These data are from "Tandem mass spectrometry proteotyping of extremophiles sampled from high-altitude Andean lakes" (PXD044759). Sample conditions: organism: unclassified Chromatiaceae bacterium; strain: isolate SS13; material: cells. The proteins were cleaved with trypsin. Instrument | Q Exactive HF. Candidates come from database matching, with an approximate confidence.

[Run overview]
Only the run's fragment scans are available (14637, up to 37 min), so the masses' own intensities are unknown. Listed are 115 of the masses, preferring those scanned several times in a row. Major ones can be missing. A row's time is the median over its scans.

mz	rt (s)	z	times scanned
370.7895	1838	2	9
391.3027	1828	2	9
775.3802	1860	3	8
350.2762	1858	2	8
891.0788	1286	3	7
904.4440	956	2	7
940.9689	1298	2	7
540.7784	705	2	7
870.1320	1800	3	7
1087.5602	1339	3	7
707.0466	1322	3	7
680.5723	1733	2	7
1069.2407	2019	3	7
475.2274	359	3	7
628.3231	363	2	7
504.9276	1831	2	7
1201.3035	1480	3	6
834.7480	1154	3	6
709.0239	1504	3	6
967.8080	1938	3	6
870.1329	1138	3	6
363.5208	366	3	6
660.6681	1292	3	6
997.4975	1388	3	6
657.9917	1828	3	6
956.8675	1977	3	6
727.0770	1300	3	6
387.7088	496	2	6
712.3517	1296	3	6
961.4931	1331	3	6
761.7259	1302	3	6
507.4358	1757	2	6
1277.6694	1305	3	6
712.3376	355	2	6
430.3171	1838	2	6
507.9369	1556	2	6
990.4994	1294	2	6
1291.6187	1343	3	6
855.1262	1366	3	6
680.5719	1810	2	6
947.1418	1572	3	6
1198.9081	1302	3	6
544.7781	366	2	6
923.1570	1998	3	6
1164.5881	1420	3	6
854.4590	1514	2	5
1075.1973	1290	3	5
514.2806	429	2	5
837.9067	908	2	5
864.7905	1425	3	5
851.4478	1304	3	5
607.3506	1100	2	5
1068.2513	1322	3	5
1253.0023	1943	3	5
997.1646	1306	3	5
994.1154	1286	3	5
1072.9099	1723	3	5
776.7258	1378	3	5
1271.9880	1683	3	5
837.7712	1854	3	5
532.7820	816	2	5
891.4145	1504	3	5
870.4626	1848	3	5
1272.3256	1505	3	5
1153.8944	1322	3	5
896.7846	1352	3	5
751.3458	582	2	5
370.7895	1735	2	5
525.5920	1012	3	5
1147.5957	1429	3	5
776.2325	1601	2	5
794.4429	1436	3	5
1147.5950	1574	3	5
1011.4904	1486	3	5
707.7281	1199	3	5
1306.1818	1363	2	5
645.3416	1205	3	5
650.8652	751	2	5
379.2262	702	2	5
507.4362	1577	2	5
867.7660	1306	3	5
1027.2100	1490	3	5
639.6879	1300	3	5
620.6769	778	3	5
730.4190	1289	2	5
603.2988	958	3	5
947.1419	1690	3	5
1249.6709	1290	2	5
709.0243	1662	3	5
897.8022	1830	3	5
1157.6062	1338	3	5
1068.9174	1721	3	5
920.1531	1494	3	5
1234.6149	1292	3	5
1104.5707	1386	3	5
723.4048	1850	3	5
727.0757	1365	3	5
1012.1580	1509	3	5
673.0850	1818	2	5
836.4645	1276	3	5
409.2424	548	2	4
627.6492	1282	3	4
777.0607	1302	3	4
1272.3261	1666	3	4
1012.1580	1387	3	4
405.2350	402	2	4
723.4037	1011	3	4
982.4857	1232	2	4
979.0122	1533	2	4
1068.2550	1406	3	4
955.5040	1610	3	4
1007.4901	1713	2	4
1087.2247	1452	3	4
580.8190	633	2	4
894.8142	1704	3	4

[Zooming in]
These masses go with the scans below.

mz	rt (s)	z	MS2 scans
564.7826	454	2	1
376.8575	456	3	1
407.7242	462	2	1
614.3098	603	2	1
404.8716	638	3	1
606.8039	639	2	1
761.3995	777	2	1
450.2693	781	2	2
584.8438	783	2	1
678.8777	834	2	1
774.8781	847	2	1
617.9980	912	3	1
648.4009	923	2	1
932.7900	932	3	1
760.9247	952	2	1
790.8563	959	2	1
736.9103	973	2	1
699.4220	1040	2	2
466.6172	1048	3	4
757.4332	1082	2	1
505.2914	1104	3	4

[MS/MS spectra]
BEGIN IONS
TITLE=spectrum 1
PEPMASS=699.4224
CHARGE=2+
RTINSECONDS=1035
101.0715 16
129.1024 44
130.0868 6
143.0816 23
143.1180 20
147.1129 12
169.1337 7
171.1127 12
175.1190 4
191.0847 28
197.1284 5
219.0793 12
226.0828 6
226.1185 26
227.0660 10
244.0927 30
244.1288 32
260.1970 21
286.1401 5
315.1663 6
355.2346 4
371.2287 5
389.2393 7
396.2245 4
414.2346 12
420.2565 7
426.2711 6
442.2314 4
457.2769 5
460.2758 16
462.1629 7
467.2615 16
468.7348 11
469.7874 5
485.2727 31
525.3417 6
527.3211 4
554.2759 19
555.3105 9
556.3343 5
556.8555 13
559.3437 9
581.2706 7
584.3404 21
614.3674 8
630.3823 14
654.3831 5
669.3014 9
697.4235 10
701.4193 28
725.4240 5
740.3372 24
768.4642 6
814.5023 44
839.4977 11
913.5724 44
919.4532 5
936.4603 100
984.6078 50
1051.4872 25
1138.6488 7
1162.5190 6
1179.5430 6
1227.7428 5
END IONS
What each peak is: 984.6078 (y(10)) | 129.1024 (y(1)-H2O) | 814.5023 (y(8)) | 913.5724 (y(9)) | 244.1288 (int(DK)) | 485.2727 (b(5)) | 701.4193 (y(7)) | 143.0816 (int(AA)) | 260.1970 (y(2)) | 584.3404 (b(6)) | 143.1180 (a(2)) | 467.2615 (b(5)-H2O) | 460.2758 (y(4)) | 630.3823 (y(6)) | 556.8555 (y(11)^2+) | 147.1129 (y(1)) | 171.1127 (b(2)) | 414.2346 (b(4)) | 839.4977 (b(9)) | 697.4235 (b(7)) | 559.3437 (y(5)) | 614.3674 (y(12)^2+) | 1138.6488 (b(12)) | 420.2565 (b(9)^2+) | 389.2393 (y(3)) | 315.1663 (int(DKA)) | 768.4642 (b(8)) | 130.0868 (y(1)-NH3) | 286.1401 (b(3)) | 371.2287 (y(3)-H2O) | 469.7874 (b(10)^2+) | 457.2769 (a(5)) | 355.2346 (int(AVIA)) | 396.2245 (b(4)-H2O)
Peptide matches:
1. GIDKAVIAAVAELK (prob. 0.99)
Likely interfering peptide: SMQDPVADMFTR, 2+, precursor 699.31. Ions: 175.1190 (y(1)) | 219.0793 (b(2)) | 462.1629 (b(4)) | 554.2759 (y(4)) | 669.3014 (y(5)) | 740.3372 (y(6)) | 936.4603 (y(8)) | 1051.4872 (y(9)) | 1179.5430 (y(10))

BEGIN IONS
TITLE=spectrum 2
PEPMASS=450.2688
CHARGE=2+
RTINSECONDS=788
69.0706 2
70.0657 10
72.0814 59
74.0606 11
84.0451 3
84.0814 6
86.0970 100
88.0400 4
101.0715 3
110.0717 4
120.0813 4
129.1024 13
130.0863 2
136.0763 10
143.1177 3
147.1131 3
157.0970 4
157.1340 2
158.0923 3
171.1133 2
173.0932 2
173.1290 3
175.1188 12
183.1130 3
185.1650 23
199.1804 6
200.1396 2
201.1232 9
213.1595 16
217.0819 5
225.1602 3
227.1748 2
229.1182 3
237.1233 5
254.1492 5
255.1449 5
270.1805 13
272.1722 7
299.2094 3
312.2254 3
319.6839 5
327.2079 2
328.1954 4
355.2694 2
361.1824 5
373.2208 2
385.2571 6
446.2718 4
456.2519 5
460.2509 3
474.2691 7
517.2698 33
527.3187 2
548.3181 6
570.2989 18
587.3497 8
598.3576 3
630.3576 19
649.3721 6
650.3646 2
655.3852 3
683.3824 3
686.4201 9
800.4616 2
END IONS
What each peak is: 86.0970 (imm(L/I)) | 72.0814 (imm(V)) | 517.2698 (y(5)) | 630.3576 (y(6)) | 270.1805 (b(3)) | 129.1024 (a(2)) | 175.1188 (y(1)) | 199.1804 (int(LI-CO)) | 361.1824 (y(3)) | 157.0970 (b(2)) | 460.2509 (y(4)) | 84.0451 (imm(E-H2O)) | 143.1177 (int(GL-CO)) | 158.0923 (y(1)-NH3) | 800.4616 (y(8)) | 227.1748 (int(LI)) | 171.1133 (int(GL))
Peptide matches:
1. VGLIGVGER (prob. 0.95)

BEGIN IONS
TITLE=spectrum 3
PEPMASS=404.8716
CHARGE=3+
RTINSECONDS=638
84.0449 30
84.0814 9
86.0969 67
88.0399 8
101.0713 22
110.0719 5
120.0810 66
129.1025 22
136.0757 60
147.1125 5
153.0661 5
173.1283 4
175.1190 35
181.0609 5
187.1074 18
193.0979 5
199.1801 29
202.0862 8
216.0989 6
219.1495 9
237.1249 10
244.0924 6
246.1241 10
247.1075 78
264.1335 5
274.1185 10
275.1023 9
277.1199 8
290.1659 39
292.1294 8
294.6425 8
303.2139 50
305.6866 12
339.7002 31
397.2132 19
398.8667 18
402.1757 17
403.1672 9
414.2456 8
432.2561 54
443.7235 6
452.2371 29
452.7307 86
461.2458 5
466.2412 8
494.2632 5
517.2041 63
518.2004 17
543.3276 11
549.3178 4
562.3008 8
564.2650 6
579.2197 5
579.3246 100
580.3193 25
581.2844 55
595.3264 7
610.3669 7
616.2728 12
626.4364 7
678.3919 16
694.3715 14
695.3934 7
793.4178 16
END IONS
What each peak is: 579.3246 (y(4)) | 452.7307 (y(7)-NH3^2+) | 120.0810 (imm(F)) | 517.2041 (b(4)-H2O) | 136.0757 (imm(Y)) | 432.2561 (y(3)) | 303.2139 (y(2)) | 290.1659 (y(4)^2+) | 175.1190 (y(1)) | 339.7002 (y(5)^2+) | 84.0449 (imm(E-H2O)) | 452.2371 (y(7)-H2O^2+) | 101.0713 (a(1)) | 397.2132 (y(6)^2+) | 398.8667 (prec-H2O^3+) | 402.1757 (b(3)-H2O) | 793.4178 (y(6)) | 678.3919 (y(5)) | 616.2728 (b(5)-H2O) | 274.1185 (b(2)-H2O) | 84.0814 (imm(K-NH3)) | 275.1023 (b(2)-NH3) | 562.3008 (y(4)-NH3) | 277.1199 (int(FE)) | 292.1294 (b(2)) | 414.2456 (y(3)-H2O) | 88.0399 (imm(D)) | 216.0989 (int(QD-CO)) | 244.0924 (int(QD)) | 461.2458 (y(7)^2+) | 264.1335 (a(2))
Peptide matches:
1. QYQDVFEKR (prob. 0.99)

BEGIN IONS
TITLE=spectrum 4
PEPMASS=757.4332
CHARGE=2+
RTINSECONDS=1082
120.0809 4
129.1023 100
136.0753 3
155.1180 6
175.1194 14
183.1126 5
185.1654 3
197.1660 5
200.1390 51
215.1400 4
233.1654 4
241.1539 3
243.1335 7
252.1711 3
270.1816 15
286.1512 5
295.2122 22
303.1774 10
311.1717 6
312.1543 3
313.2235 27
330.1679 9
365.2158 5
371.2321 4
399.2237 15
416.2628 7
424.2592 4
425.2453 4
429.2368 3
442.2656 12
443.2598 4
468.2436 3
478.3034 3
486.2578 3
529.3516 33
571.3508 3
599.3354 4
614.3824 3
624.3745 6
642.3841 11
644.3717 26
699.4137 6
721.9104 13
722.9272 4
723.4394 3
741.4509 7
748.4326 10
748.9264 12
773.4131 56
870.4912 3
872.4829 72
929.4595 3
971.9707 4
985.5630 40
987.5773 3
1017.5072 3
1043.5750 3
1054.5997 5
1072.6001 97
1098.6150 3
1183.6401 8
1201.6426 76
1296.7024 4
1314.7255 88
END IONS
What each peak is: 1072.6001 (y(9)) | 1314.7255 (y(11)) | 1201.6426 (y(10)) | 872.4829 (y(7)) | 773.4131 (y(6)) | 200.1390 (b(2)) | 985.5630 (y(8)) | 529.3516 (y(4)) | 313.2235 (b(3)) | 644.3717 (y(5)) | 295.2122 (b(3)-H2O) | 175.1194 (y(1)) | 721.9104 (y(12)^2+) | 442.2656 (b(4)) | 748.9264 (prec-NH3^2+) | 642.3841 (b(6)) | 748.4326 (prec-H2O^2+) | 303.1774 (y(2)) | 330.1679 (int(LES)) | 1183.6401 (y(10)-H2O) | 243.1335 (int(LE)) | 741.4509 (b(7)) | 416.2628 (y(3)) | 624.3745 (b(6)-H2O) | 1054.5997 (y(9)-H2O) | 286.1512 (y(2)-NH3) | 183.1126 (b(2)-NH3) | 1296.7024 (y(11)-H2O) | 215.1400 (int(LE-CO)) | 424.2592 (b(4)-H2O) | 371.2321 (b(7)^2+) | 425.2453 (b(4)-NH3) | 312.1543 (int(LES-H2O)) | 723.4394 (b(7)-H2O) | 1098.6150 (b(10)) | 870.4912 (b(8)) | 429.2368 (int(ESLV))
Peptide matches:
1. AKLESLVEDLIQR (prob. 0.99)

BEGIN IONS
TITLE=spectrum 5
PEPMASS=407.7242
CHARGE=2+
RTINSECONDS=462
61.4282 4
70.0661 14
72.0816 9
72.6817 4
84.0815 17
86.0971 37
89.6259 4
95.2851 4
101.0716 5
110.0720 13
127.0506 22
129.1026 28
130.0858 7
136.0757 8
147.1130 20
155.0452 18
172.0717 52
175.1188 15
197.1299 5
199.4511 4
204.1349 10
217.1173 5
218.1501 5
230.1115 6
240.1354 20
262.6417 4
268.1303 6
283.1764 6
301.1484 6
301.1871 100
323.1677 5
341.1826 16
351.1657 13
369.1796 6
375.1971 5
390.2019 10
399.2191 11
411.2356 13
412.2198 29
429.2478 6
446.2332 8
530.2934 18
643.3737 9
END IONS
What each peak is: 301.1871 (y(3)) | 172.0717 (b(2)) | 86.0971 (imm(L/I)) | 412.2198 (y(4)-NH3) | 129.1026 (y(1)-H2O) | 147.1130 (y(1)) | 155.0452 (b(2)-NH3) | 530.2934 (y(5)) | 84.0815 (imm(K-NH3)) | 70.0661 (imm(P)) | 411.2356 (y(4)-H2O) | 204.1349 (y(2)) | 643.3737 (y(6)) | 130.0858 (y(1)-NH3) | 283.1764 (y(3)-H2O) | 268.1303 (b(3)-NH3) | 369.1796 (b(4)-NH3) | 230.1115 (int(TQ)) | 429.2478 (y(4)) | 101.0716 (imm(Q))
Peptide matches:
1. GNLTQPGK (prob. 0.99)

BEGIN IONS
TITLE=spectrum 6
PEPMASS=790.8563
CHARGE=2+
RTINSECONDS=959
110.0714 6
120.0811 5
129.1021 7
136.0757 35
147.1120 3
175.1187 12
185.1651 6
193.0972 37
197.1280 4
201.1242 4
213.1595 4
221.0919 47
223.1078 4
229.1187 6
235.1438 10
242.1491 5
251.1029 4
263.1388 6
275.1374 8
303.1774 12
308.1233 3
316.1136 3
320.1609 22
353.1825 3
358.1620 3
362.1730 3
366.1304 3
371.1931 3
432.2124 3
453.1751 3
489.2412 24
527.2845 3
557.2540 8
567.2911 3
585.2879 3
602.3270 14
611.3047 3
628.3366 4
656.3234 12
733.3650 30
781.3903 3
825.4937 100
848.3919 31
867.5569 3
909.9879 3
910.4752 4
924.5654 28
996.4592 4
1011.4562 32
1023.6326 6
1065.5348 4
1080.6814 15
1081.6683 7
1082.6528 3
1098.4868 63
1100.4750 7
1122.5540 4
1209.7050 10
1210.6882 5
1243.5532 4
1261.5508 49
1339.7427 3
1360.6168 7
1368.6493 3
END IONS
What each peak is: 1098.4868 (y(10)) | 1261.5508 (y(11)) | 221.0919 (b(2)) | 193.0972 (a(2)) | 136.0757 (imm(Y)) | 1011.4562 (y(9)) | 848.3919 (y(8)) | 733.3650 (y(7)) | 489.2412 (y(5)) | 320.1609 (b(3)) | 602.3270 (y(6)) | 303.1774 (y(3)) | 175.1187 (y(1)) | 235.1438 (int(YV-CO)) | 1360.6168 (y(12)) | 263.1388 (int(YV)) | 223.1078 (int(YS-CO)) | 251.1029 (int(YS)) | 366.1304 (int(SYD))
Peptide matches:
1. GYVYSYDMLGEGAR (prob. 0.99)

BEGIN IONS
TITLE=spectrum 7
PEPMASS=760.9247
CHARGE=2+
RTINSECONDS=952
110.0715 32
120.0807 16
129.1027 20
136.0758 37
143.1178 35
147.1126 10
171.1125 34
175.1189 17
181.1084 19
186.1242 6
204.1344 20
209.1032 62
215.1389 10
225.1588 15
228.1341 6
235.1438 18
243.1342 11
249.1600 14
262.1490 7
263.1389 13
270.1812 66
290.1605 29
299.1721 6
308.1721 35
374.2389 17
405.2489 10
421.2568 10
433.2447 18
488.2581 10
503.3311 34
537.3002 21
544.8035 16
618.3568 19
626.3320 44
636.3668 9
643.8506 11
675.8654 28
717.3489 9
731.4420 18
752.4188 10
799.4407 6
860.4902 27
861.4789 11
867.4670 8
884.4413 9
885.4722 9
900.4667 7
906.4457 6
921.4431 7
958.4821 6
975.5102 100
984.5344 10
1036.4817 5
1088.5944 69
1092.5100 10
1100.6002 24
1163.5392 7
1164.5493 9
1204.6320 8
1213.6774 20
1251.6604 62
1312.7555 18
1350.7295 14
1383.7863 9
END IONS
What each peak is: 209.1032 (b(2)) | 136.0758 (imm(Y)) | 308.1721 (b(3)) | 110.0715 (imm(H)) | 290.1605 (b(3)-H2O) | 1100.6002 (y(10)) | 537.3002 (y(5)) | 129.1027 (y(1)-H2O) | 1213.6774 (y(11)) | 204.1344 (y(2)) | 181.1084 (a(2)) | 1312.7555 (y(12)) | 374.2389 (y(4)) | 421.2568 (b(4)) | 147.1126 (y(1)) | 984.5344 (b(9)) | 752.4188 (prec-NH3^2+) | 885.4722 (b(8)) | 1383.7863 (y(13)) | 636.3668 (y(6)) | 867.4670 (b(8)-H2O) | 1204.6320 (b(11)) | 900.4667 (y(8)) | 228.1341 (int(GIG)) | 186.1242 (y(2)-H2O) | 799.4407 (y(7))
Peptide matches:
1. HAVISLTYVYGIGK (prob. 0.99)
Likely interfering peptide: GIVYIDEIDKISR, 2+, precursor 760.92. Ions: 171.1125 (b(2)) | 175.1189 (y(1)) | 262.1490 (y(2)) | 270.1812 (b(3)) | 433.2447 (b(4)) | 503.3311 (y(4)) | 618.3568 (y(5)) | 731.4420 (y(6)) | 975.5102 (y(8)) | 1088.5944 (y(9)) | 1251.6604 (y(10)) | 1350.7295 (y(11))

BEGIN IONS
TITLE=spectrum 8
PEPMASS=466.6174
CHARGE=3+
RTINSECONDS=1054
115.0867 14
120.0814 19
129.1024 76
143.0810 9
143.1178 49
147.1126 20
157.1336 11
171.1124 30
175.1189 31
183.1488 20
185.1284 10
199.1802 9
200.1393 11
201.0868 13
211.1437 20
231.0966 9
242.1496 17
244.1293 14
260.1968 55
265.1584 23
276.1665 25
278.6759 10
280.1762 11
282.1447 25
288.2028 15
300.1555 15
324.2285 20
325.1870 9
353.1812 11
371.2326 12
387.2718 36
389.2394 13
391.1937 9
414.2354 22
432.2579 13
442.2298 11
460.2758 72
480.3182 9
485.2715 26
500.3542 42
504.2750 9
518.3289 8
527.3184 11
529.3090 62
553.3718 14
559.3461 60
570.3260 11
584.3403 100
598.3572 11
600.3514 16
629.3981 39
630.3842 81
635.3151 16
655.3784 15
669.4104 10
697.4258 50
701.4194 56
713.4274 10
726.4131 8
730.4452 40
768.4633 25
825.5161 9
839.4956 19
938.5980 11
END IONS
Same neutral mass as scan 1, at another charge and at about the same time. Recurring here: that scan's b(9), y(1), y(2), y(3), y(4), y(5), y(6) and y(7).
What each peak is: 584.3403 (b(6)) | 630.3842 (y(6)) | 129.1024 (y(1)-H2O) | 460.2758 (y(4)) | 559.3461 (y(5)) | 701.4194 (y(7)) | 260.1968 (y(2)) | 697.4258 (b(7)) | 143.1178 (a(2)) | 171.1124 (b(2)) | 485.2715 (b(5)) | 282.1447 (int(VAE-H2O)) | 768.4633 (b(8)) | 414.2354 (b(4)) | 147.1126 (y(1)) | 839.4956 (b(9)) | 242.1496 (int(AAV)) | 300.1555 (int(VAE)) | 115.0867 (int(AA-CO)) | 244.1293 (int(DK)) | 389.2394 (y(3)) | 201.0868 (int(AE)) | 371.2326 (y(3)-H2O) | 200.1393 (int(KA)) | 280.1762 (y(5)^2+) | 157.1336 (int(IA-CO)) | 185.1284 (int(IA)) | 143.0810 (int(AA))
Peptide matches:
1. GIDKAVIAAVAELK (prob. 0.99)

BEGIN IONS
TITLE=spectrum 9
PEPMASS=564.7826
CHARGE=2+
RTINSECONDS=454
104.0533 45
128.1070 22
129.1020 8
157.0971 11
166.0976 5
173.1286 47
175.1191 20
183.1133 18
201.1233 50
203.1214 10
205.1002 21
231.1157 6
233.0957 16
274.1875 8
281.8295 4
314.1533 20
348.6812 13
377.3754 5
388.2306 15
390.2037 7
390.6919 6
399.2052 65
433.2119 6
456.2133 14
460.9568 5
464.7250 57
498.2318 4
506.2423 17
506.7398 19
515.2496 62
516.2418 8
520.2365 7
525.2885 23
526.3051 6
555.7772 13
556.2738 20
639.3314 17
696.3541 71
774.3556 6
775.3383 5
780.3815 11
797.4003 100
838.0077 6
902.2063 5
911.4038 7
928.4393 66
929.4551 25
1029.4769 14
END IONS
What each peak is: 797.4003 (y(7)) | 696.3541 (y(6)) | 928.4393 (y(8)) | 399.2052 (y(7)^2+) | 515.2496 (y(9)^2+) | 464.7250 (y(8)^2+) | 201.1233 (b(2)) | 173.1286 (a(2)) | 104.0533 (imm(M)) | 525.2885 (y(4)) | 205.1002 (int(TM-CO)) | 314.1533 (b(3)-H2O) | 556.2738 (prec-NH3^2+) | 175.1191 (y(1)) | 506.7398 (y(9)-NH3^2+) | 183.1133 (b(2)-H2O) | 506.2423 (y(9)-H2O^2+) | 639.3314 (y(5)) | 233.0957 (int(TM)) | 388.2306 (y(3)) | 456.2133 (y(8)-NH3^2+) | 555.7772 (prec-H2O^2+) | 348.6812 (y(6)^2+) | 780.3815 (y(7)-NH3) | 274.1875 (y(2)) | 390.2037 (y(7)-H2O^2+) | 390.6919 (y(7)-NH3^2+) | 433.2119 (b(4))
Peptide matches:
1. VTMTGNHNVR (prob. 0.99)

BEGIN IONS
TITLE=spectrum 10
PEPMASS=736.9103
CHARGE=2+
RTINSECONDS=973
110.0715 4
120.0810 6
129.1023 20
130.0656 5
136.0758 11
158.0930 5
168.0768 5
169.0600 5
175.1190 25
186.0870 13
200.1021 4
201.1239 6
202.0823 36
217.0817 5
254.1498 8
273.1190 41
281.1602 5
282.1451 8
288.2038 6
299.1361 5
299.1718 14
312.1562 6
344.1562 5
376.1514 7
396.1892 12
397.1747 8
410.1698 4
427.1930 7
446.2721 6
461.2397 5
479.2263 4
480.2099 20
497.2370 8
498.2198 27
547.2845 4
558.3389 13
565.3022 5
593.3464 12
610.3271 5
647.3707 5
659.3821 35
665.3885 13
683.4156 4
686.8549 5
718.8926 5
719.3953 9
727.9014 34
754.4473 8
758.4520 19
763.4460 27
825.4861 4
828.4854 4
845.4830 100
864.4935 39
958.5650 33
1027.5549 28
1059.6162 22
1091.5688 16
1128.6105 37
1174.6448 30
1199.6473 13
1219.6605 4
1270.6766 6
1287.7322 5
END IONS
What each peak is: 845.4830 (y(8)) | 273.1190 (int(TGN)) | 659.3821 (y(6)) | 727.9014 (prec-H2O^2+) | 958.5650 (y(9)) | 1174.6448 (y(11)) | 498.2198 (b(5)-NH3) | 175.1190 (y(1)) | 1059.6162 (y(10)) | 758.4520 (y(7)) | 299.1718 (b(3)) | 186.0870 (b(2)) | 558.3389 (y(5)) | 396.1892 (b(4)-H2O) | 397.1747 (b(4)-NH3) | 282.1451 (b(3)-NH3) | 497.2370 (b(5)-H2O) | 201.1239 (int(IS)) | 288.2038 (y(2)) | 217.0817 (int(DT)) | 158.0930 (a(2)) | 1287.7322 (y(12)) | 169.0600 (b(2)-NH3) | 168.0768 (b(2)-H2O) | 610.3271 (b(6)-H2O) | 281.1602 (b(3)-H2O)
Peptide matches:
1. QGLDTISVTGNVLR (prob. 0.99)

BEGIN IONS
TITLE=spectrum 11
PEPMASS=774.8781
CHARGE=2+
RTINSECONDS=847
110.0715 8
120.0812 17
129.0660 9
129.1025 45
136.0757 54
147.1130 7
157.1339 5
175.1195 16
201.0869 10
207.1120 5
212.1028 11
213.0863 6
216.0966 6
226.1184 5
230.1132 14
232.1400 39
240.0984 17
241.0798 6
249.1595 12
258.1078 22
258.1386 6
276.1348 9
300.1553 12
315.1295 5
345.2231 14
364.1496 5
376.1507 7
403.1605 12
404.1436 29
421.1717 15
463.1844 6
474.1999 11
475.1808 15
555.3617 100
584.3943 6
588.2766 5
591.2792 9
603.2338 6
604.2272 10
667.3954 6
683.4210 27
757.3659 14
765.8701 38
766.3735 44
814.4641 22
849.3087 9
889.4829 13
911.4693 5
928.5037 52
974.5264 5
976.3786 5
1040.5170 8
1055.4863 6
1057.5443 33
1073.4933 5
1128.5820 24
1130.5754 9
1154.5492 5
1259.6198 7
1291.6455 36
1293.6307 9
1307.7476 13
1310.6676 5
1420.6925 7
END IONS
What each peak is: 555.3617 (y(5)) | 136.0757 (imm(Y)) | 928.5037 (y(8)) | 766.3735 (prec-H2O^2+ isotope) | 232.1400 (y(2)) | 765.8701 (prec-H2O^2+) | 1291.6455 (y(11)) | 1057.5443 (y(9)) | 404.1436 (b(3)-NH3) | 683.4210 (y(6)) | 1128.5820 (y(10)) | 814.4641 (y(7)) | 258.1078 (b(2)) | 240.0984 (b(2)-H2O) | 175.1195 (y(1)) | 421.1717 (b(3)) | 475.1808 (b(4)-NH3) | 230.1132 (a(2)) | 345.2231 (y(3)) | 403.1605 (b(3)-H2O) | 474.1999 (b(4)-H2O) | 604.2272 (b(5)-NH3) | 201.0869 (int(AE)) | 849.3087 (b(7)-NH3) | 1040.5170 (y(9)-NH3) | 1420.6925 (y(12)) | 241.0798 (b(2)-NH3) | 603.2338 (b(5)-H2O) | 976.3786 (b(8)-H2O) | 911.4693 (y(8)-NH3) | 226.1184 (int(QP)) | 364.1496 (int(EYA)) | 315.1295 (int(AEN))
Peptide matches:
1. QEYAENMQPIIGR (prob. 0.99)

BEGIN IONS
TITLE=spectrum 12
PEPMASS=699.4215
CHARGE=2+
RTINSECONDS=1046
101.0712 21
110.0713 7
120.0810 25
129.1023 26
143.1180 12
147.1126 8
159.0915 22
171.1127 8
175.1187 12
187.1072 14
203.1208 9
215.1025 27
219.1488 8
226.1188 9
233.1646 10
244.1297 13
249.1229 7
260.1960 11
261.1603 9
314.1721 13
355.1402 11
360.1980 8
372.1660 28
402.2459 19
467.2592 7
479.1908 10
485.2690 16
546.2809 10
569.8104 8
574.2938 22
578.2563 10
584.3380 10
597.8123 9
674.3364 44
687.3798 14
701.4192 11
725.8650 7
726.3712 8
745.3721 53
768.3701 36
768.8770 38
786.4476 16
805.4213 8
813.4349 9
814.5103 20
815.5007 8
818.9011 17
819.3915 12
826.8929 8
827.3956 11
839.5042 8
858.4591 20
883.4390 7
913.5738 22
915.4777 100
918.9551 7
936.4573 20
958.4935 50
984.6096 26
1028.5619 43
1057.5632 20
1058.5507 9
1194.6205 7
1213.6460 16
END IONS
Same precursor as scan 1 and at about the same time. Shared peaks include that scan's b(6), b(9), y(1), y(2), y(7), y(8), y(9) and y(10).
What each peak is: 129.1023 (y(1)-H2O) | 984.6096 (y(10)) | 913.5738 (y(9)) | 814.5103 (y(8)) | 485.2690 (b(5)) | 143.1180 (a(2)) | 260.1960 (y(2)) | 701.4192 (y(7)) | 584.3380 (b(6)) | 839.5042 (b(9)) | 147.1126 (y(1)) | 171.1127 (b(2)) | 467.2592 (b(5)-H2O)
Peptide matches:
1. GIDKAVIAAVAELK (prob. 0.90)
Likely interfering peptide: VDVFTPEDHVGDVIGDLNR, 3+, precursor 699.68. Ions: 175.1187 (y(1)) | 215.1025 (b(2)) | 314.1721 (b(3)) | 402.2459 (y(3)) | 574.2938 (y(5)) | 687.3798 (y(6)) | 786.4476 (y(7)) | 958.4935 (y(9)) | 1057.5632 (y(10)) | 1194.6205 (y(11))

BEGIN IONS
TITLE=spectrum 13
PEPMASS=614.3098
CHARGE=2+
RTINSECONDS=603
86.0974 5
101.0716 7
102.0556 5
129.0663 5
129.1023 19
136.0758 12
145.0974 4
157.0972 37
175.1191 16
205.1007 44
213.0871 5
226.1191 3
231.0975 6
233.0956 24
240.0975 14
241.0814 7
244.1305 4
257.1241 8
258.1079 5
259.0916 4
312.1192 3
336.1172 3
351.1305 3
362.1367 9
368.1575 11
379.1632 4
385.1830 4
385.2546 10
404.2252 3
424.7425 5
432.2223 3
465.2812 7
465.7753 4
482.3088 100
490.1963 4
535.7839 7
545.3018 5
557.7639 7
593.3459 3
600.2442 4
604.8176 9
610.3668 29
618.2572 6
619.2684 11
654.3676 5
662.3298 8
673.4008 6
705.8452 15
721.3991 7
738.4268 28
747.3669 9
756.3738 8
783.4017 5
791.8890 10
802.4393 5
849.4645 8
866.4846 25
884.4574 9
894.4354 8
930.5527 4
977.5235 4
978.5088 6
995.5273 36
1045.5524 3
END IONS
What each peak is: 482.3088 (y(4)) | 205.1007 (a(2)) | 995.5273 (y(8)) | 610.3668 (y(5)) | 738.4268 (y(6)) | 866.4846 (y(7)) | 233.0956 (b(2)) | 175.1191 (y(1)) | 240.0975 (int(EQ-H2O)) | 385.2546 (y(3)) | 362.1367 (b(3)) | 849.4645 (y(7)-NH3) | 257.1241 (int(QQ)) | 101.0716 (imm(Q)) | 465.2812 (y(4)-NH3) | 721.3991 (y(6)-NH3) | 978.5088 (y(8)-NH3) | 618.2572 (b(5)) | 102.0556 (imm(E)) | 258.1079 (int(EQ)) | 86.0974 (imm(L/I)) | 977.5235 (y(8)-H2O) | 490.1963 (b(4)) | 385.1830 (int(QQQ)) | 600.2442 (b(5)-H2O) | 226.1191 (int(QP)) | 593.3459 (y(5)-NH3)
Peptide matches:
1. TMEQQQPPLR (prob. 0.99)

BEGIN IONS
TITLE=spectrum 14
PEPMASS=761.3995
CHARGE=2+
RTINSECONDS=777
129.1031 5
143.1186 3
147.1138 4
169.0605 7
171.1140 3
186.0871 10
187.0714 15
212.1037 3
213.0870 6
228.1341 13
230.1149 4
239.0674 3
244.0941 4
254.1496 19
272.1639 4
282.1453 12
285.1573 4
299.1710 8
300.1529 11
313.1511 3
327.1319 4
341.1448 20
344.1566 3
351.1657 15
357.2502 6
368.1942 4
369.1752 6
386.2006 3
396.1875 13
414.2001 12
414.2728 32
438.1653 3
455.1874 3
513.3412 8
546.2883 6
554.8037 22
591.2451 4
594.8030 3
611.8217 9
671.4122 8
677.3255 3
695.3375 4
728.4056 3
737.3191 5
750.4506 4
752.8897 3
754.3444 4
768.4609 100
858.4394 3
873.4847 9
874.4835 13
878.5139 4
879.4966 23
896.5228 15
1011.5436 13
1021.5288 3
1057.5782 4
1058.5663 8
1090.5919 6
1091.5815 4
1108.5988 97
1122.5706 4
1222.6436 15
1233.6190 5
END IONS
What each peak is: 768.4609 (y(8)) | 1108.5988 (y(11)) | 414.2728 (y(4)) | 879.4966 (y(9)-NH3) | 554.8037 (y(11)^2+) | 341.1448 (int(PDQ)) | 254.1496 (int(VGP)) | 187.0714 (b(2)) | 896.5228 (y(9)) | 1222.6436 (y(12)) | 1011.5436 (y(10)) | 396.1875 (b(4)-H2O) | 228.1341 (int(IN)) | 282.1453 (b(3)-H2O) | 414.2001 (b(4)) | 300.1529 (b(3)) | 611.8217 (y(12)^2+) | 513.3412 (y(5)) | 671.4122 (y(7)) | 169.0605 (b(2)-H2O) | 357.2502 (y(3)) | 213.0870 (int(PD)) | 546.2883 (y(11)-NH3^2+) | 1090.5919 (y(11)-H2O) | 737.3191 (b(7)-NH3) | 129.1031 (y(1)-H2O) | 285.1573 (int(GIN)) | 1091.5815 (y(11)-NH3) | 147.1138 (y(1)) | 244.0941 (int(DQ)) | 272.1639 (a(3)) | 754.3444 (b(7)) | 327.1319 (int(NPD)) | 878.5139 (y(9)-H2O) | 750.4506 (y(8)-H2O) | 455.1874 (int(NPDQ)) | 212.1037 (int(NP)) | 752.8897 (prec-NH3^2+) | 143.1186 (int(GI-CO)) | 171.1140 (int(GI)) | 386.2006 (a(4))
Peptide matches:
1. EGINPDQPGTVGPIK (prob. 0.99)

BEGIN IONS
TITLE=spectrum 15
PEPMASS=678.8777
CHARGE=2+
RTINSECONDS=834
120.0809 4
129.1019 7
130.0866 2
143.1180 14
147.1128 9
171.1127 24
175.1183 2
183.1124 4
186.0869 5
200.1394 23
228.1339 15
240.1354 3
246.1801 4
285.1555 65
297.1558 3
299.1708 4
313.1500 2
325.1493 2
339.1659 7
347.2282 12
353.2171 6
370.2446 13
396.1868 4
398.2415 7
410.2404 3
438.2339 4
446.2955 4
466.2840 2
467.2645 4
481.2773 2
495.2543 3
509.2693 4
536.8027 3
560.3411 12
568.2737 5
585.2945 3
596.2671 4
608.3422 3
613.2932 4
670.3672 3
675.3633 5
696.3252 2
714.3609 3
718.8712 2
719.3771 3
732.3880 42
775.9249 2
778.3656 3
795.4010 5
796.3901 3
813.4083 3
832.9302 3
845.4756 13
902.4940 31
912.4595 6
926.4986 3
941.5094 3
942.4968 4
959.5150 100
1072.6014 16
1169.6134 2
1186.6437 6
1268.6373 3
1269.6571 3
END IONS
What each peak is: 959.5150 (y(10)) | 285.1555 (b(3)) | 732.3880 (y(7)) | 902.4940 (y(9)) | 171.1127 (b(2)) | 200.1394 (int(NL-CO)) | 1072.6014 (y(11)) | 228.1339 (int(NL)) | 143.1180 (a(2)) | 370.2446 (a(4)) | 845.4756 (y(8)) | 347.2282 (y(3)) | 560.3411 (y(5)) | 147.1128 (y(1)) | 129.1019 (y(1)-H2O) | 398.2415 (b(4)) | 1186.6437 (y(12)) | 186.0869 (int(AN)) | 675.3633 (y(6)) | 246.1801 (y(2)) | 299.1708 (int(ANL)) | 438.2339 (b(5)-NH3) | 942.4968 (y(10)-NH3) | 446.2955 (y(4)) | 608.3422 (b(7)-NH3) | 941.5094 (y(10)-H2O) | 536.8027 (y(11)^2+) | 670.3672 (prec-NH3^2+) | 495.2543 (b(6)-NH3) | 1169.6134 (y(12)-NH3) | 130.0866 (y(1)-NH3)
Peptide matches:
1. VANLGGLGDNVTVK (prob. 0.99)

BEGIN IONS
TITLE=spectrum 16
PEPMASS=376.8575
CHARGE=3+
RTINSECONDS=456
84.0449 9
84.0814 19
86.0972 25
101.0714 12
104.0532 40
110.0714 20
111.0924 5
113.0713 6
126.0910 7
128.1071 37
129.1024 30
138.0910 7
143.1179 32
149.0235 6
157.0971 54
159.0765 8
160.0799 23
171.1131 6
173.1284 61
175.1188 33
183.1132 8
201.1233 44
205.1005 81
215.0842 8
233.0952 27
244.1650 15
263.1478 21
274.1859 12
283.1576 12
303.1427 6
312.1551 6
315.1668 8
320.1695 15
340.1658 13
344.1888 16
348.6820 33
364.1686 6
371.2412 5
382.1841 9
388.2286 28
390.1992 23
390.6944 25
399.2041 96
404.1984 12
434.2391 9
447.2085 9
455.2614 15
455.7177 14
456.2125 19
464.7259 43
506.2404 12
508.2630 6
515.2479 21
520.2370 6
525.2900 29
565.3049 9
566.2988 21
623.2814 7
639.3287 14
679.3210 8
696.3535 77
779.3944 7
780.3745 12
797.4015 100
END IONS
The same neutral mass as scan 9, in a different charge state and at about the same time. Shared peaks include that scan's y(4), y(5), y(6), y(6)^2+, y(7), y(7)^2+, y(8)^2+ and y(9)^2+.
What each peak is: 797.4015 (y(7)) | 399.2041 (y(7)^2+) | 205.1005 (int(TM-CO)) | 696.3535 (y(6)) | 173.1284 (a(2)) | 201.1233 (b(2)) | 464.7259 (y(8)^2+) | 104.0532 (imm(M)) | 348.6820 (y(6)^2+) | 175.1188 (y(1)) | 525.2900 (y(4)) | 388.2286 (y(3)) | 233.0952 (int(TM)) | 390.6944 (y(7)-NH3^2+) | 390.1992 (y(7)-H2O^2+) | 515.2479 (y(9)^2+) | 263.1478 (y(4)^2+) | 110.0714 (imm(H)) | 456.2125 (y(8)-NH3^2+) | 320.1695 (y(5)^2+) | 639.3287 (y(5)) | 455.7177 (y(8)-H2O^2+) | 340.1658 (y(6)-NH3^2+) | 506.2404 (y(9)-H2O^2+) | 274.1859 (y(2)) | 780.3745 (y(7)-NH3) | 679.3210 (y(6)-NH3) | 215.0842 (int(TM-H2O)) | 183.1132 (b(2)-H2O) | 159.0765 (int(TG)) | 779.3944 (y(7)-H2O) | 508.2630 (y(4)-NH3)
Peptide matches:
1. VTMTGNHNVR (prob. 0.99)

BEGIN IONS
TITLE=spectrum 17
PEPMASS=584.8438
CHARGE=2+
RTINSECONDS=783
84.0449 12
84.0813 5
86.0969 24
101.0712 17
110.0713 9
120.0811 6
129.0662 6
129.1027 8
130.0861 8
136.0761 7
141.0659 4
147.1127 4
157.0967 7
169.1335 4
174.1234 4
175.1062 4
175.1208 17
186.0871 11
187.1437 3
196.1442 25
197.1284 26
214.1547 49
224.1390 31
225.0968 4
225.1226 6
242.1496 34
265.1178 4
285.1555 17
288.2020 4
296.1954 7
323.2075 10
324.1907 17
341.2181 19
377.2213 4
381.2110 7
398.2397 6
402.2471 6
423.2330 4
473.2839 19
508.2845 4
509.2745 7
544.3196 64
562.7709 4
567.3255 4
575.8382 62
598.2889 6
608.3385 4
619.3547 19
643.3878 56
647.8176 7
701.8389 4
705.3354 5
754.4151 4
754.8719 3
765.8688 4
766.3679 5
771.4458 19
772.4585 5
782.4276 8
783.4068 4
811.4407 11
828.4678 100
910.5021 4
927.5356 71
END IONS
What each peak is: 828.4678 (y(8)) | 927.5356 (y(9)) | 544.3196 (y(5)) | 575.8382 (prec-H2O^2+) | 643.3878 (y(6)) | 214.1547 (a(2)) | 242.1496 (b(2)) | 224.1390 (b(2)-H2O) | 86.0969 (imm(L/I)) | 341.2181 (b(3)) | 473.2839 (y(4)) | 771.4458 (y(7)) | 324.1907 (b(3)-NH3) | 285.1555 (int(VGQ)) | 175.1208 (y(1)) | 101.0712 (a(1)) | 84.0449 (imm(Q-NH3)) | 811.4407 (y(8)-NH3) | 186.0871 (int(GQ)) | 323.2075 (b(3)-H2O) | 129.1027 (int(VG-CO)) | 157.0967 (int(VG)) | 381.2110 (b(4)-NH3) | 509.2745 (b(5)-NH3) | 402.2471 (y(3)) | 225.1226 (b(2)-NH3) | 398.2397 (b(4)) | 508.2845 (b(5)-H2O) | 754.4151 (y(7)-NH3) | 608.3385 (b(6)-NH3) | 288.2020 (y(2)) | 910.5021 (y(9)-NH3)
Peptide matches:
1. QLVGQVAANIR (prob. 0.99)

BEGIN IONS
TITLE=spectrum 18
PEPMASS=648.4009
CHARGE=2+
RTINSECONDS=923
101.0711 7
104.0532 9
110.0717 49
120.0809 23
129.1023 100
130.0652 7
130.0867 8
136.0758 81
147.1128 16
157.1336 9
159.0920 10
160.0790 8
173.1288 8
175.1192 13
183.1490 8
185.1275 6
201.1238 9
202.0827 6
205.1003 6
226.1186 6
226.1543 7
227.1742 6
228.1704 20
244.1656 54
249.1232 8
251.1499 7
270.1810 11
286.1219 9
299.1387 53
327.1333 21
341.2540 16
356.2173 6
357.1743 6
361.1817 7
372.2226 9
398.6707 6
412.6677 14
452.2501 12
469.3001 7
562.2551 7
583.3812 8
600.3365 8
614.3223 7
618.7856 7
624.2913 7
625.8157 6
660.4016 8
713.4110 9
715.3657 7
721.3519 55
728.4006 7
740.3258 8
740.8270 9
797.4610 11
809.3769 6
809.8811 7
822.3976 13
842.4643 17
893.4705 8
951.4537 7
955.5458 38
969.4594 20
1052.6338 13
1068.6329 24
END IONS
What each peak is: 129.1023 (y(1)-H2O) | 244.1656 (y(2)) | 955.5458 (y(8)) | 1068.6329 (y(9)) | 228.1704 (b(2)) | 842.4643 (y(7)) | 341.2540 (b(3)) | 147.1128 (y(1)) | 1052.6338 (b(9)) | 600.3365 (y(5)) | 583.3812 (b(5)) | 130.0867 (y(1)-NH3) | 469.3001 (int(ILEI)) | 101.0711 (imm(Q)) | 226.1543 (y(2)-H2O) | 356.2173 (int(ILE)) | 357.1743 (int(LQD))
Peptide matches:
1. VKILEILQDPK (prob. 0.99)

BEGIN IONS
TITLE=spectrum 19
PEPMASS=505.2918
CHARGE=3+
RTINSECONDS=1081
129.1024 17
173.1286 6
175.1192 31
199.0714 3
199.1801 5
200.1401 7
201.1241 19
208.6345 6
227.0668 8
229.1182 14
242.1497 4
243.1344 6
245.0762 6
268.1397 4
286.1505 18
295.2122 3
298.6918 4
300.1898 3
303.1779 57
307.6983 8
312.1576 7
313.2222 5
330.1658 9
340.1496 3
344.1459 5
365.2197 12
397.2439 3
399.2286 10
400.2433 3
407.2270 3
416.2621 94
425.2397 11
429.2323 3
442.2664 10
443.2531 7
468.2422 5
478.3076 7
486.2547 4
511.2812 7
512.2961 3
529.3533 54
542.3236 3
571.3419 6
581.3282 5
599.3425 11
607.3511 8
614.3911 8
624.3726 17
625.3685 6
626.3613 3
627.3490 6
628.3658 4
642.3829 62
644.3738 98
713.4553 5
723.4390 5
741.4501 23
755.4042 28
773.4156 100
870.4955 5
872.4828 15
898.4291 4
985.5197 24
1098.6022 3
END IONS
The same neutral mass as scan 4, at another charge and at about the same time. Shared peaks include scan 4's b(8), b(10), y(1), y(2), y(3), y(5), y(6) and y(7).
What each peak is: 773.4156 (y(6)) | 644.3738 (y(5)) | 416.2621 (y(3)) | 642.3829 (b(6)) | 303.1779 (y(2)) | 175.1192 (y(1)) | 755.4042 (y(6)-H2O) | 985.5197 (b(9)) | 741.4501 (b(7)) | 201.1241 (int(SL)) | 286.1505 (y(2)-NH3) | 624.3726 (b(6)-H2O) | 872.4828 (y(7)) | 229.1182 (int(VE)) | 425.2397 (b(4)-NH3) | 442.2664 (b(4)) | 330.1658 (int(LES)) | 227.0668 (int(ED-H2O)) | 614.3911 (a(6)) | 200.1401 (b(2)) | 443.2531 (int(LESL)) | 312.1576 (int(LES-H2O)) | 243.1344 (int(LE)) | 173.1286 (int(SL-CO)) | 245.0762 (int(ED)) | 208.6345 (y(3)^2+) | 627.3490 (y(5)-NH3) | 344.1459 (int(VED)) | 870.4955 (b(8)) | 713.4553 (a(7)) | 723.4390 (b(7)-H2O) | 313.2222 (b(3)) | 242.1497 (int(IQ)) | 626.3613 (y(5)-H2O) | 295.2122 (b(3)-H2O) | 1098.6022 (b(10)) | 300.1898 (int(SLV)) | 429.2323 (int(ESLV))
Peptide matches:
1. AKLESLVEDLIQR (prob. 0.95)

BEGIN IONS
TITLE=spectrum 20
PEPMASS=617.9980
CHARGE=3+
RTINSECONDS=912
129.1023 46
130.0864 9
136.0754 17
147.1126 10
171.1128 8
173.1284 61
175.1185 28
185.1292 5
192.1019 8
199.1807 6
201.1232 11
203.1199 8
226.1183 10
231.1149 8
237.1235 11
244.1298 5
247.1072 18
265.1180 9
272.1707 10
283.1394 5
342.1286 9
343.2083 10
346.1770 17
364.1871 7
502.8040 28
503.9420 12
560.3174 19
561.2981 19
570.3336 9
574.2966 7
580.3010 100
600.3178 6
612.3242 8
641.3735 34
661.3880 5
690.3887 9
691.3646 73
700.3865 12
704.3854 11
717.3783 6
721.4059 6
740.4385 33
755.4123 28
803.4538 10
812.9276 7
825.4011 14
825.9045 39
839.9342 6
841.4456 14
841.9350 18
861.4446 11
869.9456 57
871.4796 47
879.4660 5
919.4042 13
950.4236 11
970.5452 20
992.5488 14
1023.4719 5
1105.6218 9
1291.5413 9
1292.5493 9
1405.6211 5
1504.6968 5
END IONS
What each peak is: 580.3010 (y(15)^3+) | 691.3646 (y(11)^2+) | 869.9456 (y(15)^2+) | 502.8040 (y(8)^2+) | 175.1185 (y(1)) | 755.4123 (y(12)^2+) | 560.3174 (y(9)^2+) | 136.0754 (imm(Y)) | 841.4456 (y(14)^2+) | 919.4042 (b(9)) | 704.3854 (y(5)-NH3) | 861.4446 (y(15)-NH3^2+) | 803.4538 (y(6)-NH3) | 171.1128 (b(2)) | 612.3242 (prec-NH3^3+) | 812.9276 (y(13)^2+) | 721.4059 (y(5)) | 600.3178 (b(6)-H2O)
Peptide matches:
1. IGGDKFDDAIVNYIRR (prob. 0.99)

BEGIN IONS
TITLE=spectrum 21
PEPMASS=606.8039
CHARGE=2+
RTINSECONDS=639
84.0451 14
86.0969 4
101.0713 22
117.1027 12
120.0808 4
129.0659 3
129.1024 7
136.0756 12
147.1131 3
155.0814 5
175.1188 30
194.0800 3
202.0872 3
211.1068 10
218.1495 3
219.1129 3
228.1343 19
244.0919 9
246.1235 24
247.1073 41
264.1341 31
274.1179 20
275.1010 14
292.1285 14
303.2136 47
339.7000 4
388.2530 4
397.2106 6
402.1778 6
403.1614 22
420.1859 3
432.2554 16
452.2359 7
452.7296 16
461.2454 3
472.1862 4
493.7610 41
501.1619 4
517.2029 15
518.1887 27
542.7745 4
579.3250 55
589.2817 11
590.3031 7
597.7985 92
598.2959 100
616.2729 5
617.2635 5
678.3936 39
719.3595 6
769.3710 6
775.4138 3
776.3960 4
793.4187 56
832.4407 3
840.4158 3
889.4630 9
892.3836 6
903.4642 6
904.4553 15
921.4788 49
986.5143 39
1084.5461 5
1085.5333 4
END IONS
Same neutral mass as scan 3, in a different charge state and at about the same time. The peaks in common include scan 3's y(2), y(3), y(4), y(5), y(5)^2+, y(6), y(6)^2+ and y(7)^2+.
What each peak is: 598.2959 (prec-NH3^2+) | 597.7985 (prec-H2O^2+) | 793.4187 (y(6)) | 579.3250 (y(4)) | 921.4788 (y(7)) | 303.2136 (y(2)) | 678.3936 (y(5)) | 264.1341 (a(2)) | 175.1188 (y(1)) | 518.1887 (b(4)-NH3) | 101.0713 (a(1)) | 403.1614 (b(3)-NH3) | 274.1179 (b(2)-H2O) | 432.2554 (y(3)) | 452.7296 (y(7)-NH3^2+) | 517.2029 (b(4)-H2O) | 904.4553 (y(7)-NH3) | 84.0451 (imm(E-H2O)) | 292.1285 (b(2)) | 275.1010 (b(2)-NH3) | 136.0756 (imm(Y)) | 244.0919 (int(QD)) | 452.2359 (y(7)-H2O^2+) | 402.1778 (b(3)-H2O) | 892.3836 (b(7)-H2O) | 397.2106 (y(6)^2+) | 903.4642 (y(7)-H2O) | 616.2729 (b(5)-H2O) | 1084.5461 (y(8)) | 339.7000 (y(5)^2+) | 542.7745 (y(8)^2+) | 776.3960 (y(6)-NH3) | 120.0808 (imm(F)) | 461.2454 (y(7)^2+) | 775.4138 (y(6)-H2O) | 420.1859 (b(3))
Peptide matches:
1. QYQDVFEKR (prob. 0.99)

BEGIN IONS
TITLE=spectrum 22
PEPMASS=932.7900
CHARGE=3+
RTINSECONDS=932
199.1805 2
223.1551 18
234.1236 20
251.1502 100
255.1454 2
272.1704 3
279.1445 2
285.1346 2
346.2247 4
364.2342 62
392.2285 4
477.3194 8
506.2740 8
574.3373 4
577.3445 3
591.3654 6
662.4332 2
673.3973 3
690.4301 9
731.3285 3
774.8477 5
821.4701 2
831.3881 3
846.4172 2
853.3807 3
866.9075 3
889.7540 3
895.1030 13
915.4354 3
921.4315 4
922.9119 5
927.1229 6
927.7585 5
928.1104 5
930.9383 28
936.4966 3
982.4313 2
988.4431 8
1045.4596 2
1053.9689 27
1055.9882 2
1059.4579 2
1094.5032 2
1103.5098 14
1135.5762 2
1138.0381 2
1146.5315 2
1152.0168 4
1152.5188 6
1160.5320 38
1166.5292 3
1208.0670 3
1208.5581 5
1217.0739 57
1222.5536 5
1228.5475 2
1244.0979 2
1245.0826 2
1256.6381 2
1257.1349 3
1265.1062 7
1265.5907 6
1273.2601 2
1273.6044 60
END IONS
What each peak is: 251.1502 (b(2)) | 364.2342 (b(3)) | 1273.6044 (y(22)^2+) | 1217.0739 (y(21)^2+) | 1160.5320 (y(20)^2+) | 930.9383 (y(16)^2+) | 1053.9689 (y(18)^2+) | 223.1551 (a(2)) | 1103.5098 (y(19)^2+) | 690.4301 (b(6)) | 506.2740 (y(4)) | 988.4431 (y(17)^2+) | 477.3194 (b(4)) | 1265.1062 (y(22)-NH3^2+) | 927.1229 (prec-NH3^3+) | 1152.5188 (y(20)-NH3^2+ isotope) | 591.3654 (b(5)) | 774.8477 (y(13)^2+) | 1208.5581 (y(21)-NH3^2+) | 346.2247 (b(3)-H2O) | 574.3373 (b(5)-NH3) | 1152.0168 (y(20)-NH3^2+) | 1208.0670 (y(21)-H2O^2+) | 936.4966 (b(8)) | 866.9075 (y(15)^2+) | 853.3807 (y(7)) | 673.3973 (b(6)-NH3) | 731.3285 (y(12)^2+) | 272.1704 (y(2)) | 831.3881 (y(14)^2+) | 982.4313 (y(8)) | 1045.4596 (y(18)-NH3^2+) | 255.1454 (y(2)-NH3) | 821.4701 (b(7)) | 1135.5762 (b(10)) | 1094.5032 (y(19)-H2O^2+) | 662.4332 (a(6))
Peptide matches:
1. LHILNVMDQAISGHREEMSEYAPR (prob. 0.99)

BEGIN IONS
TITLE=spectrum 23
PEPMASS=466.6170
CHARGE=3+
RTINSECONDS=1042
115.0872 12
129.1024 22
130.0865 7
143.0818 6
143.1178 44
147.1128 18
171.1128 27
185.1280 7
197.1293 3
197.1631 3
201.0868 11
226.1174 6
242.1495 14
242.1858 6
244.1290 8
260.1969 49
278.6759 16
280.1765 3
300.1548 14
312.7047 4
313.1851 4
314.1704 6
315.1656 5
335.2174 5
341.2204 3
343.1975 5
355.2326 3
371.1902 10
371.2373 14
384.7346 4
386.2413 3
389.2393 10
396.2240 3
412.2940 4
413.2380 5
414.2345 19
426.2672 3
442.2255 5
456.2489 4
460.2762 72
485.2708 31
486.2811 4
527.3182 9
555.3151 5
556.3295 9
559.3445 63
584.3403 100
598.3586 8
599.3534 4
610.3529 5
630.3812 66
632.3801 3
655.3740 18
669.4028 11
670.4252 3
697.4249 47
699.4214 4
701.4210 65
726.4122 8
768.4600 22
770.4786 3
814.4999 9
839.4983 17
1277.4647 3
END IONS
Same neutral mass as scan 12, at another charge and at about the same time. Shared peaks include scan 12's b(2), b(5), b(6), b(9), y(1), y(2), y(7) and y(8).
What each peak is: 584.3403 (b(6)) | 460.2762 (y(4)) | 630.3812 (y(6)) | 701.4210 (y(7)) | 559.3445 (y(5)) | 260.1969 (y(2)) | 697.4249 (b(7)) | 143.1178 (a(2)) | 485.2708 (b(5)) | 171.1128 (b(2)) | 129.1024 (y(1)-H2O) | 768.4600 (b(8)) | 414.2345 (b(4)) | 147.1128 (y(1)) | 839.4983 (b(9)) | 242.1495 (int(AAV)) | 300.1548 (int(VAE)) | 115.0872 (int(AA-CO)) | 201.0868 (int(AE)) | 371.1902 (int(AVAE)) | 389.2393 (y(3)) | 814.4999 (y(8)) | 244.1290 (int(DK)) | 185.1280 (int(IA)) | 130.0865 (y(1)-NH3) | 242.1858 (y(2)-H2O) | 314.1704 (int(AEL)) | 143.0818 (int(AA)) | 413.2380 (int(VAEL)) | 315.1656 (int(DKA)) | 313.1851 (int(AAVA)) | 699.4214 (prec^2+) | 412.2940 (int(KAVI)) | 384.7346 (b(8)^2+) | 386.2413 (a(4)) | 280.1765 (y(5)^2+) | 355.2326 (int(AVIA)) | 396.2240 (b(4)-H2O)
Peptide matches:
1. GIDKAVIAAVAELK (prob. 0.99)

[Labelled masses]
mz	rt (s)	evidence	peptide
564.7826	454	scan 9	VTMTGNHNVR
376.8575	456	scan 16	VTMTGNHNVR
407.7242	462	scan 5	GNLTQPGK
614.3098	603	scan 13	TMEQQQPPLR
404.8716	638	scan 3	QYQDVFEKR
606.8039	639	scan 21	QYQDVFEKR
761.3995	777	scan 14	EGINPDQPGTVGPIK
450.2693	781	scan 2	VGLIGVGER
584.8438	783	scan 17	QLVGQVAANIR
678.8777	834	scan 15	VANLGGLGDNVTVK
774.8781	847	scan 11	QEYAENMQPIIGR
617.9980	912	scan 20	IGGDKFDDAIVNYIRR
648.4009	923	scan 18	VKILEILQDPK
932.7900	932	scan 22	LHILNVMDQAISGHREEMSEYAPR
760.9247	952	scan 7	HAVISLTYVYGIGK
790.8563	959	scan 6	GYVYSYDMLGEGAR
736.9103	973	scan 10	QGLDTISVTGNVLR
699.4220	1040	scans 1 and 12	GIDKAVIAAVAELK
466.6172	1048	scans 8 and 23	GIDKAVIAAVAELK
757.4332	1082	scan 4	AKLESLVEDLIQR
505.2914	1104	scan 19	AKLESLVEDLIQR